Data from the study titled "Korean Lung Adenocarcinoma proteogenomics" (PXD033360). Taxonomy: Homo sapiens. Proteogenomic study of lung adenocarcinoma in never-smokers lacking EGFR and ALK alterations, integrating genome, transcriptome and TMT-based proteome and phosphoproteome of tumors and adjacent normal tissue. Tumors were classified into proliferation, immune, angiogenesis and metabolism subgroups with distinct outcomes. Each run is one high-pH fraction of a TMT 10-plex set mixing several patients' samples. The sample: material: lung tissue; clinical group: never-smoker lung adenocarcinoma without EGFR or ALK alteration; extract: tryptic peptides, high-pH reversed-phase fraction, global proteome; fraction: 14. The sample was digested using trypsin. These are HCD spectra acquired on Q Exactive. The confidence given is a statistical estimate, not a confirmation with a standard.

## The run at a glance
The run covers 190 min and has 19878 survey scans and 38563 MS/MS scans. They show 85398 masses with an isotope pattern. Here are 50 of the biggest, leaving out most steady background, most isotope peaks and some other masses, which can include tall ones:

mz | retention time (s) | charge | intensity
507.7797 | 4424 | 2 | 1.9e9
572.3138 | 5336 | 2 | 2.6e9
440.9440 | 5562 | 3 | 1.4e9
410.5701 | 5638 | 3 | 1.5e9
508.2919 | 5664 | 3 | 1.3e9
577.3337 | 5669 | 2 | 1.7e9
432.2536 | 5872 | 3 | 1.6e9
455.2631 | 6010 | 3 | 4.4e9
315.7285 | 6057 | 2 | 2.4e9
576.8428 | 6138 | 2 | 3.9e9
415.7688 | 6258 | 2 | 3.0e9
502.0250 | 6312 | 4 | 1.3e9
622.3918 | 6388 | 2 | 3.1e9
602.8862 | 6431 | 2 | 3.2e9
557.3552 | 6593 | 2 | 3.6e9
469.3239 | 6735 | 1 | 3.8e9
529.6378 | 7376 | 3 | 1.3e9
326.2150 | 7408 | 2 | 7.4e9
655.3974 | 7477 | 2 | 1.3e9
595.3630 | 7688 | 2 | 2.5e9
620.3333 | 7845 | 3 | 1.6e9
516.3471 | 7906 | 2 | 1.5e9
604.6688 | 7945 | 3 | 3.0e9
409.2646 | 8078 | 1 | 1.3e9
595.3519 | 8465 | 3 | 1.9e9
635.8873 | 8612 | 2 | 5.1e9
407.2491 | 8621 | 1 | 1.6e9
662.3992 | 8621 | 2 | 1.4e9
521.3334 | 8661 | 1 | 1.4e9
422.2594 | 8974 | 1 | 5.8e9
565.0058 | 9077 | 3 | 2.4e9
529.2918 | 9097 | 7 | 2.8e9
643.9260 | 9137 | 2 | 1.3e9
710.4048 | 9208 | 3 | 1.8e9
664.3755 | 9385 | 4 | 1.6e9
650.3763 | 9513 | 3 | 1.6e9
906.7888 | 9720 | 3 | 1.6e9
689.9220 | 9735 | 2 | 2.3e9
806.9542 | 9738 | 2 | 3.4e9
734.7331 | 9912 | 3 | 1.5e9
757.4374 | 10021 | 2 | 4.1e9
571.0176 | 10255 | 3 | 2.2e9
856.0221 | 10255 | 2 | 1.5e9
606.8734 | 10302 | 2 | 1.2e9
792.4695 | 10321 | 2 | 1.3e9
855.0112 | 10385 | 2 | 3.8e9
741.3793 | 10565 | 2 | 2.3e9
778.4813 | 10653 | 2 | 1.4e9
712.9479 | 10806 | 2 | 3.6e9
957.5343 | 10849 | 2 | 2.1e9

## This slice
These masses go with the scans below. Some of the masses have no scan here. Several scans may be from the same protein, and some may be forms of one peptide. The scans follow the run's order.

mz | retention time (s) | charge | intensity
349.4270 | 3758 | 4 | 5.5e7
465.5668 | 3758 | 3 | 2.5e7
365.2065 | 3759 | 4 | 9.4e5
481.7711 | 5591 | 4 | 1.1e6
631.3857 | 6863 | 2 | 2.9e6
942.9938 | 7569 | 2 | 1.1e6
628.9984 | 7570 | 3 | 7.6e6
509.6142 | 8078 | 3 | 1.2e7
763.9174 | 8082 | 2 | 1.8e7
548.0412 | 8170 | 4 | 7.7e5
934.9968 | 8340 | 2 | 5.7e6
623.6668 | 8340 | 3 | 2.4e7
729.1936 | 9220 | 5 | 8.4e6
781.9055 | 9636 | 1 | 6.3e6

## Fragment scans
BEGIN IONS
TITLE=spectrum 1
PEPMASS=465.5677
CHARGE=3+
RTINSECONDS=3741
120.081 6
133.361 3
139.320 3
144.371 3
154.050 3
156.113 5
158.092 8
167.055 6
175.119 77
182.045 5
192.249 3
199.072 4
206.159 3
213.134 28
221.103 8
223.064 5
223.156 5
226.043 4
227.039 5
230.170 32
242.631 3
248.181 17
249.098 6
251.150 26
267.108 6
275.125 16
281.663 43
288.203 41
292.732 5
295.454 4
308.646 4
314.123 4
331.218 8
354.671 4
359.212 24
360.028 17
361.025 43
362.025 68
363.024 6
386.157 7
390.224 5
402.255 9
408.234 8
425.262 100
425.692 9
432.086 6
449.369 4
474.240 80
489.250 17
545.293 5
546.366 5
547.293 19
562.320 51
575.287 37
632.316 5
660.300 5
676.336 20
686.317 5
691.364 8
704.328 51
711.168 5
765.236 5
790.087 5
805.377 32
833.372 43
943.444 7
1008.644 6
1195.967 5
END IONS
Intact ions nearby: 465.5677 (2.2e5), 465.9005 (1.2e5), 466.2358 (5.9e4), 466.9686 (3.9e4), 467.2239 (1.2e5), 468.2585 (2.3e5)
Annotation: y1 = 175.119; y2 = 288.203; y3 = 425.262; y3^2 = 213.134; y4 = 562.320; y4^2 = 281.663; y5 = 691.364; b1 = 359.212; b2 = 474.240; b3 = 575.287; b4 = 704.328; b5 = 833.372; y1-NH3 = 158.092; y3-NH3 = 408.234; y4-NH3 = 545.293; b4-H2O = 686.317; a1 = 331.218; a3 = 547.293; a4 = 676.336; a5 = 805.377; internal-HL-CO = 223.156; internal-EH-H2O = 249.098; internal-HL = 251.150; internal-EH = 267.108; internal-HH = 275.125; cleaved tag = 230.170
Leading candidate: [TMT6plex]-EDTEEHHLR (99%)

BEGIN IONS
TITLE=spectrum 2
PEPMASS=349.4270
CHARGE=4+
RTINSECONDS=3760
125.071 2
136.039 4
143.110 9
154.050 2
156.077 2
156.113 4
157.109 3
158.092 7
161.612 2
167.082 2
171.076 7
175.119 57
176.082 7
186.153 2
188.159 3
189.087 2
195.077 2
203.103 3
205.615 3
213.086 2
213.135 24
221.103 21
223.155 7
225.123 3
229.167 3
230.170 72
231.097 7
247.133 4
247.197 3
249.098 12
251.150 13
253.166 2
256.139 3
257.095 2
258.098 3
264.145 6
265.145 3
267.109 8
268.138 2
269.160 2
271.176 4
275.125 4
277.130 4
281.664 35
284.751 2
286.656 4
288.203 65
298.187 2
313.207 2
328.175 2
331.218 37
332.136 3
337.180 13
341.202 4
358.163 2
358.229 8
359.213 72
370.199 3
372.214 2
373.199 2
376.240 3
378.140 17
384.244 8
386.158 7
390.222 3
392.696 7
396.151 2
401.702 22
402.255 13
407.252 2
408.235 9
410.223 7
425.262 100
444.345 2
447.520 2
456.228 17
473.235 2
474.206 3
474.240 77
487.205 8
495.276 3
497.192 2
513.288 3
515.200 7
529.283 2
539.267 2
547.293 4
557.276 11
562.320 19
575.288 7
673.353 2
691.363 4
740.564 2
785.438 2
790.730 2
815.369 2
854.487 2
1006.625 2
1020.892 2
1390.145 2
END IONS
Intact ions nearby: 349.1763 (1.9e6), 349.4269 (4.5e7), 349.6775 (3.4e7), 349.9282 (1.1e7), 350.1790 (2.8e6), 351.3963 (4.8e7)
The same neutral mass as scan 1, in a different charge state and at about the same time. The peaks in common include that scan's b3, y1, y2, y3, y3^2, y4, y4^2 and y5.
Annotation: y1 = 175.119; y2 = 288.203; y3 = 425.262; y3^2 = 213.135; y4 = 562.320; y4^2 = 281.664; y5 = 691.363; b1 = 359.213; b2 = 474.240; b3 = 575.288; y1-H2O = 157.109; y1-NH3 = 158.092; y2-NH3 = 271.176; y3-H2O = 407.252; y3-NH3 = 408.235; y5-H2O = 673.353; y5-H2O^2 = 337.180; y6-H2O^2 = 401.702; b2-H2O = 456.228; b3-H2O = 557.276; b5-H2O = 815.369; a1 = 331.218; a3 = 547.293; internal-TE-CO = 203.103; internal-TE-H2O = 213.086; internal-HL-CO = 223.155; internal-TE = 231.097; internal-EH-H2O = 249.098; internal-HL = 251.150; internal-EH = 267.109; internal-HH = 275.125; internal-EEH-H2O = 378.140; internal-EEH = 396.151; cleaved tag = 230.170
Leading candidate: [TMT6plex]-EDTEEHHLR (99%)

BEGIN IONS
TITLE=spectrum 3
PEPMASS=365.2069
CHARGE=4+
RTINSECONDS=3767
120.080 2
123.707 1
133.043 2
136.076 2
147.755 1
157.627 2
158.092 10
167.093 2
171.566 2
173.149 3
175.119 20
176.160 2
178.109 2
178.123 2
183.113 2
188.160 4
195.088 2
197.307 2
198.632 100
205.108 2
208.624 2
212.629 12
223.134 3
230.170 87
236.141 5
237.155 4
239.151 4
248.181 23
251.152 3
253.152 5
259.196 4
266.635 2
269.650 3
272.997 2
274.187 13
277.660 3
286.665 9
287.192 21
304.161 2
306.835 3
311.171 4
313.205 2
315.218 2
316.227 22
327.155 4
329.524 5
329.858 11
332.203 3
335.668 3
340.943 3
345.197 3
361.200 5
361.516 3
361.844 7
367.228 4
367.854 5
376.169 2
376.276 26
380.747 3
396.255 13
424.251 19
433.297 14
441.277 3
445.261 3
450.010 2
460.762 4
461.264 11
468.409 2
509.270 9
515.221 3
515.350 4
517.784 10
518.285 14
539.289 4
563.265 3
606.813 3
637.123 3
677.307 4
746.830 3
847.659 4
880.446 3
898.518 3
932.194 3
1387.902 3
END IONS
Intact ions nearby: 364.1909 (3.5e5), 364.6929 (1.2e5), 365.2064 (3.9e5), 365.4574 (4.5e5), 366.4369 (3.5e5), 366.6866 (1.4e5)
Annotation: y1 = 376.276; y3^2 = 316.227; y4^2 = 380.747; y5^2 = 460.762; y6^2 = 517.784; b1 = 287.192; b2 = 424.251; b2^2 = 212.629; b3^2 = 269.650; b7^3 = 361.516; y2-NH3 = 515.350; y6-NH3^2 = 509.270; a1 = 259.196; a2 = 396.255; imm(C(cam)) = 133.043; cleaved tag = 230.170
Leading candidate: [TMT6plex]-GHNC[Carbamidomethyl]EVRK[TMT6plex] (99%)

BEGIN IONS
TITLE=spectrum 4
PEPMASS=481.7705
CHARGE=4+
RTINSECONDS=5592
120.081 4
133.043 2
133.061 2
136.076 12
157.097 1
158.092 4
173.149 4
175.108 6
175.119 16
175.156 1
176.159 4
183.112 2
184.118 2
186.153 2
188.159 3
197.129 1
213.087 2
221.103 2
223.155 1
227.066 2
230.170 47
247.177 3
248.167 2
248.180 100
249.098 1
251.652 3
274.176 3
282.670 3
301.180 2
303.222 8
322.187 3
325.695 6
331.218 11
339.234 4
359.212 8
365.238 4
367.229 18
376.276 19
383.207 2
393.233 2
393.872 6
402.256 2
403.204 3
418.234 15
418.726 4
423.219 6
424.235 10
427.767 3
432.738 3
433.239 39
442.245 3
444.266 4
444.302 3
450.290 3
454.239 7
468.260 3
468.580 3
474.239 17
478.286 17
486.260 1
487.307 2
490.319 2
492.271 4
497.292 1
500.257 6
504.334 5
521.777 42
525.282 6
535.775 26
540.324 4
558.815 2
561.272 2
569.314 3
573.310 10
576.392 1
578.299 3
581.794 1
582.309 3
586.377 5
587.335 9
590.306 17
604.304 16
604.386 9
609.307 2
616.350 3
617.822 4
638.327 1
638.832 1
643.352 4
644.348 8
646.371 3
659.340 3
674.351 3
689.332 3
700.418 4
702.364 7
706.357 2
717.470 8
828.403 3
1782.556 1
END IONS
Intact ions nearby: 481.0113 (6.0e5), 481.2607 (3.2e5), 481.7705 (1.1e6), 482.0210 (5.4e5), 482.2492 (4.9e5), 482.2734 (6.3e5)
Annotation: y1 = 376.276; y3 = 604.386; y4 = 717.470; y5^2 = 427.767; y8^2 = 540.324; b1 = 359.212; b2 = 474.239; b3 = 561.272; b4 = 689.332; b5^2 = 423.219; b7^2 = 500.257; b8^2 = 535.775; b9^2 = 604.304; b9^3 = 403.204; y3-H2O = 586.377; b5-NH3 = 828.403; a1 = 331.218; internal-AHL = 322.187; cleaved tag = 230.170
Leading candidate: [TMT6plex]-EDSQRPGAHLT[Formyl]VK[TMT6plex] (90%)

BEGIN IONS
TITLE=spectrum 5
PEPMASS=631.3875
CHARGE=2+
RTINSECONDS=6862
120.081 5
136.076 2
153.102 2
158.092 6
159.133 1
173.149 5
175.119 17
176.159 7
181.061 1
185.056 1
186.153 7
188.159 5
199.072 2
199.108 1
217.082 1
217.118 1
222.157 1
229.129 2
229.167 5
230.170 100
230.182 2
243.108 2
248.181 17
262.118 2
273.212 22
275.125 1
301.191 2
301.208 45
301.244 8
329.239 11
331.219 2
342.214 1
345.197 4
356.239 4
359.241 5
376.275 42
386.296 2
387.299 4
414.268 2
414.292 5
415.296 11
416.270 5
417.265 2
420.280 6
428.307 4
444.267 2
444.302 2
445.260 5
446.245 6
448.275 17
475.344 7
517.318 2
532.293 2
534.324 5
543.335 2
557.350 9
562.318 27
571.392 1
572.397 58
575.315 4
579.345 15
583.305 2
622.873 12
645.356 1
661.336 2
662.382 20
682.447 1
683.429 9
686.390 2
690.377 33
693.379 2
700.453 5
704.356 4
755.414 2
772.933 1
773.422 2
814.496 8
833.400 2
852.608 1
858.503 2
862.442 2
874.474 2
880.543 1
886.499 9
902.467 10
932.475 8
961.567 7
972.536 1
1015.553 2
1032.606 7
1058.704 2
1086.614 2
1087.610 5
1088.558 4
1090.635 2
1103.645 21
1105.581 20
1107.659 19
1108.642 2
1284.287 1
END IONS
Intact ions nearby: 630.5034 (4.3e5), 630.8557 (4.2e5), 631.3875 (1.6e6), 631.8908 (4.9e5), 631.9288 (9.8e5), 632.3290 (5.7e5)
Annotation: y1 = 376.275; y2 = 475.344; y3 = 572.397; y4 = 700.453; y5 = 814.496; y6 = 961.567; b1 = 301.208; b2 = 448.275; b3 = 562.318; b4 = 690.377; b6 = 886.499; y4-H2O = 682.447; y4-NH3 = 683.429; y4-NH3^2 = 342.214; a1 = 273.212; a2 = 420.280; a3 = 534.324; a4 = 662.382; a6 = 858.503; precursor-NH3^2 = 622.873; internal-NQ = 243.108; internal-FN = 262.118; imm(F) = 120.081; cleaved tag = 230.170
Leading candidate: [TMT6plex]-AFNQPVK[TMT6plex] (99%)

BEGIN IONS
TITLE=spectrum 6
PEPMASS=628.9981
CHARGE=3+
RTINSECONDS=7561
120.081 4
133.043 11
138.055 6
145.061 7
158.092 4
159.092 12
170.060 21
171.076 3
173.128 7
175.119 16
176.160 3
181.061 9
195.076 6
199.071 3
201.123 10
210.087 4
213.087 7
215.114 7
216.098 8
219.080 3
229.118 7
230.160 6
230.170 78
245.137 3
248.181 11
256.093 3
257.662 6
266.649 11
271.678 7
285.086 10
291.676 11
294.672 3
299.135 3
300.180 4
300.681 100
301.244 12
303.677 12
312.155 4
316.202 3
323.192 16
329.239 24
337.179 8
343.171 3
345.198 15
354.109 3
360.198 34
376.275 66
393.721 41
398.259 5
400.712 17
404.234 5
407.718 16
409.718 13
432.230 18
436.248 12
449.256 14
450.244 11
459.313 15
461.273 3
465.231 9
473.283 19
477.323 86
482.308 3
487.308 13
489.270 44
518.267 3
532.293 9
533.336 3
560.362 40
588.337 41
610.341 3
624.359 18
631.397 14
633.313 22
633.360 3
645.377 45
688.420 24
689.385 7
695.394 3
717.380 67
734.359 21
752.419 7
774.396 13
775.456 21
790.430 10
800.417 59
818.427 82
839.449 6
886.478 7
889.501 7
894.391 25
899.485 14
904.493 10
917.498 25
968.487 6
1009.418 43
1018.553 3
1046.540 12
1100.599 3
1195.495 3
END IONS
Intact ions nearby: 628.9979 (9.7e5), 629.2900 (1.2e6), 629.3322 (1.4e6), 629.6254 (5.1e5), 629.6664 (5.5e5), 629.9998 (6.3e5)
Annotation: y1 = 376.275; y2 = 477.323; y3 = 624.359; y4 = 695.394; y5 = 752.419; y6 = 839.449; y7 = 968.487; b1 = 329.239; b2 = 489.270; b3 = 588.337; b4 = 717.380; b5 = 818.427; b6 = 917.498; b7 = 1046.540; y2-H2O = 459.313; y2-H2O^2 = 230.160; y3-CH4SO = 560.362; y3-H2O^2 = 303.677; y4-CH4SO = 631.397; y5-CH4SO = 688.420; y6-CH4SO = 775.456; y7-CH4SO = 904.493; b5-H2O = 800.417; b6-H2O = 899.485; a1 = 301.244; a2 = 461.273; a4 = 689.385; a5 = 790.430; a6 = 889.501; internal-SGA = 216.098; imm(C(cam)) = 133.043; cleaved tag = 230.170
Leading candidate: [TMT6plex]-VC[Carbamidomethyl]VETVESGAM[Oxidation]TK[TMT6plex] (99%)

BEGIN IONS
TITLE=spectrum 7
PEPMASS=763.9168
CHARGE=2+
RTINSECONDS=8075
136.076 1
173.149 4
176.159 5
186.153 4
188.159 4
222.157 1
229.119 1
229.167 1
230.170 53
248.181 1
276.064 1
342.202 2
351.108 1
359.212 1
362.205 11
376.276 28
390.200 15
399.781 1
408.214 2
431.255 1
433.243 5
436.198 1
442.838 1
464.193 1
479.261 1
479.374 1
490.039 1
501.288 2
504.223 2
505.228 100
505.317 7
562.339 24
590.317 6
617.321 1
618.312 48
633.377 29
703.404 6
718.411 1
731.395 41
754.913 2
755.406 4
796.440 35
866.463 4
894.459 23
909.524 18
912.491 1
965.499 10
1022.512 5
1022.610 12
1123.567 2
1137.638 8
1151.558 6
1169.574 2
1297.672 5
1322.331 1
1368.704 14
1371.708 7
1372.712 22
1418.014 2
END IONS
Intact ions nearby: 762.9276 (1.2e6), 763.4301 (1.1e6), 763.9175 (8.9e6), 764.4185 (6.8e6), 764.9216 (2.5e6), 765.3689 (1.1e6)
Annotation: y1 = 376.276; y2 = 505.317; y3 = 562.339; y4 = 633.377; y5 = 796.440; y6 = 909.524; y7 = 1022.610; y8 = 1137.638; b1 = 390.200; b2 = 505.228; b3 = 618.312; b4 = 731.395; b5 = 894.459; b6 = 965.499; b7 = 1022.512; b8 = 1151.558; a1 = 362.205; a3 = 590.317; a4 = 703.404; a5 = 866.463; a8 = 1123.567; precursor-H2O^2 = 754.913; precursor-NH3^2 = 755.406; internal-DI = 229.119; internal-DII = 342.202; imm(Y) = 136.076; cleaved tag = 230.170
Leading candidate: [TMT6plex]-C[Carbamidomethyl]DIIYAGEK[TMT6plex] (99%)

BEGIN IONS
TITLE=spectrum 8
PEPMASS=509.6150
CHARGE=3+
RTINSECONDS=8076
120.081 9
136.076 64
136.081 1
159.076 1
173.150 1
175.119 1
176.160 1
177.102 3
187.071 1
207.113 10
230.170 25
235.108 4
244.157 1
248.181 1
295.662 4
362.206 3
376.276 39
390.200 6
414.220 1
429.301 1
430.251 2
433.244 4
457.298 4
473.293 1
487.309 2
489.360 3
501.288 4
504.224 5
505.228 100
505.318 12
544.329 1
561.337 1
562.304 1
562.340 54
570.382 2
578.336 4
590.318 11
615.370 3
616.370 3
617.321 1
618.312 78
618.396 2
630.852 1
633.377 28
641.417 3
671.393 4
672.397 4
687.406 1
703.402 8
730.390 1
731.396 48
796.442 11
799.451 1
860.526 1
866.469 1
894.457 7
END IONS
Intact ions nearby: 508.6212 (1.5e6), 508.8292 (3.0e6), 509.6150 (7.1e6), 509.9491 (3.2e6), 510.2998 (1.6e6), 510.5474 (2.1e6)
The same neutral mass as scan 7, in a different charge state and at about the same time. The peaks in common include scan 7's b3, b4, b5, y1, y2, y3, y4 and y5.
Annotation: y1 = 376.276; y2 = 505.318; y3 = 562.340; y4 = 633.377; y5 = 796.442; b1 = 390.200; b2 = 505.228; b3 = 618.312; b4 = 731.396; b5 = 894.457; y2-H2O = 487.309; y2-H2O^2 = 244.157; y3-H2O = 544.329; y4-H2O = 615.370; a1 = 362.206; a3 = 590.318; a4 = 703.402; a5 = 866.469; internal-GE-CO = 159.076; internal-GE = 187.071; internal-YA-CO = 207.113; internal-YA = 235.108; imm(Y) = 136.076; cleaved tag = 230.170
Leading candidate: [TMT6plex]-C[Carbamidomethyl]DIIYAGEK[TMT6plex] (99%)

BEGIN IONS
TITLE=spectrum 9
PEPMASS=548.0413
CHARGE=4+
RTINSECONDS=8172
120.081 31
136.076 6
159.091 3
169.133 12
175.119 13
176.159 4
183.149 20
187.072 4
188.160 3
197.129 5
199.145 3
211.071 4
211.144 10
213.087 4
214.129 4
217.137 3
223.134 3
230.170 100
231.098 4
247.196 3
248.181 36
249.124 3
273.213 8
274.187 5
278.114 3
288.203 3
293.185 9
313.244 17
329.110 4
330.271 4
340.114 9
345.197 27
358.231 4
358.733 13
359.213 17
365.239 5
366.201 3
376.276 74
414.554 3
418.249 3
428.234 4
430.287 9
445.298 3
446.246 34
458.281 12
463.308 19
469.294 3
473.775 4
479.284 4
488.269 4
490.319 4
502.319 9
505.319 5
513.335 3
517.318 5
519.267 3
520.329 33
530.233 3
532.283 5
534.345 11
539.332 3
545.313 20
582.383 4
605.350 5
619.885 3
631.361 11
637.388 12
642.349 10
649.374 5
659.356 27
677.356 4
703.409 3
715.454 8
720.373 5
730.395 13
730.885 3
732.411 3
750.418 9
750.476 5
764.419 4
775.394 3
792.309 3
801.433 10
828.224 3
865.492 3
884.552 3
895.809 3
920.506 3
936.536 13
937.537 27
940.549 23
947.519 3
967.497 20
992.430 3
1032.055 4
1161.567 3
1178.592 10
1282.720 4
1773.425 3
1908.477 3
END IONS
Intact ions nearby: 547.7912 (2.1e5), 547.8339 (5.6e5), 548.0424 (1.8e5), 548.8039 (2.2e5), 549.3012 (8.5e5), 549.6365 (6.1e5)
Annotation: y1 = 376.276; y2 = 463.308; y3 = 520.329; y4 = 649.374; y5 = 750.418; b1 = 359.213; b2 = 446.246; b3 = 545.313; b4 = 659.356; b5 = 730.395; b6 = 801.433; y2-H2O = 445.298; y3-H2O = 502.319; y4-H2O = 631.361; y5-H2O = 732.411; y7-NH3 = 947.519; y7-H2O^2 = 473.775; b2-H2O = 428.234; a2 = 418.249; a3 = 517.318; imm(F) = 120.081; cleaved tag = 230.170
Leading candidate: [TMT6plex]-ESVNAAFEM[Oxidation]TLTEGSK[TMT6plex] as its M+1 isotope (90%)

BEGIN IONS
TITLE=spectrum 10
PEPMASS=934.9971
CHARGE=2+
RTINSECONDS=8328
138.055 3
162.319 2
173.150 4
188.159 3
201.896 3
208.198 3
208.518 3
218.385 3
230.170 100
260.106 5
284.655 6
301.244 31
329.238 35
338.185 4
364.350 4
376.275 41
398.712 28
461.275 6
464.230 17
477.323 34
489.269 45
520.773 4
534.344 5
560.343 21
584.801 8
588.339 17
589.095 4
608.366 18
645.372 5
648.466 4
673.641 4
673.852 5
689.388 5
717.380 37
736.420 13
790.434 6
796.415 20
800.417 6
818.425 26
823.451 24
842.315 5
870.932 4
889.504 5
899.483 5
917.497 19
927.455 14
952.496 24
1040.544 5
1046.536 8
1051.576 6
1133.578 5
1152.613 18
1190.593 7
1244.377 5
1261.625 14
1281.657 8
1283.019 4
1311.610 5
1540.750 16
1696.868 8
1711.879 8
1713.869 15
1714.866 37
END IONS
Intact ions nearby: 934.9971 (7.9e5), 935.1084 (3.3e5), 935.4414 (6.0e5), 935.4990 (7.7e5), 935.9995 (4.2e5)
Relative to scan 6, this peptide measures about 15.99 Da lighter. Shared peaks include scan 6's b2, b3, b4, b5, b6, b7, y1 and y2. Shifted by that mass: scan 6's y3 to 608.366, y5 to 736.420, y6 to 823.451, y7 to 952.496.
Annotation: y1 = 376.275; y2 = 477.323; y3 = 608.366; y5 = 736.420; y6 = 823.451; y7 = 952.496; y8 = 1051.576; y9 = 1152.613; y10 = 1281.657; y12 = 1540.750; b1 = 329.238; b2 = 489.269; b3 = 588.339; b4 = 717.380; b5 = 818.425; b6 = 917.497; b7 = 1046.536; b8 = 1133.578; b9 = 1190.593; b10 = 1261.625; b5-H2O = 800.417; b6-H2O = 899.483; a1 = 301.244; a2 = 461.275; a3 = 560.343; a4 = 689.388; a5 = 790.434; a6 = 889.504; internal-C[Carbamidomethyl]V = 260.106; cleaved tag = 230.170
Leading candidate: [TMT6plex]-VC[Carbamidomethyl]VETVESGAMTK[TMT6plex] (99%)

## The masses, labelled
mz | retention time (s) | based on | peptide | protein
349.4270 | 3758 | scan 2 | [TMT6plex]-EDTEEHHLR | HNRNPA1 (or a close relative)
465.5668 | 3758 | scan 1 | [TMT6plex]-EDTEEHHLR | HNRNPA1 (or a close relative)
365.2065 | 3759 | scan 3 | [TMT6plex]-GHNC[Carbamidomethyl]EVRK[TMT6plex] | HNRNPA1 (or a close relative)
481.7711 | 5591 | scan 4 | [TMT6plex]-EDSQRPGAHLT[Formyl]VK[TMT6plex] | HNRNPA1 (or a close relative)
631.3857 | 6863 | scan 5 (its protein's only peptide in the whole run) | [TMT6plex]-AFNQPVK[TMT6plex] | TXNL1 (rests on one peptide)
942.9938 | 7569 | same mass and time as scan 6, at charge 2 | [TMT6plex]-VC[Carbamidomethyl]VETVESGAM[Oxidation]TK[TMT6plex] | IDH2
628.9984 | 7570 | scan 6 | [TMT6plex]-VC[Carbamidomethyl]VETVESGAM[Oxidation]TK[TMT6plex] | IDH2
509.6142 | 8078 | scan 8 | [TMT6plex]-C[Carbamidomethyl]DIIYAGEK[TMT6plex] | ECHS1
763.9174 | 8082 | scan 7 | [TMT6plex]-C[Carbamidomethyl]DIIYAGEK[TMT6plex] | ECHS1
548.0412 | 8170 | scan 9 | [TMT6plex]-ESVNAAFEM[Oxidation]TLTEGSK[TMT6plex] as its M+1 isotope | ECHS1
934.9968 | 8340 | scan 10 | [TMT6plex]-VC[Carbamidomethyl]VETVESGAMTK[TMT6plex] | IDH2
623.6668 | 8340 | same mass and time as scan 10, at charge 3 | [TMT6plex]-VC[Carbamidomethyl]VETVESGAMTK[TMT6plex] | IDH2
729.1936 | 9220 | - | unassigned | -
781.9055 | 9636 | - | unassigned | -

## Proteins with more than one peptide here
- Scans 1, 2, 3 and 4: 3 peptides of Heterogeneous nuclear ribonucleoprotein A1 (HNRNPA1, P09651). These scans cover residues 93-105, 114-122 and 172-179 of its 372 residues. Each could also come from a close relative.
- Scans 7, 8 and 9: 2 peptides of Enoyl-CoA hydratase, mitochondrial (ECHS1, P30084). These scans cover residues 149-157 and 242-257 of its 290 residues.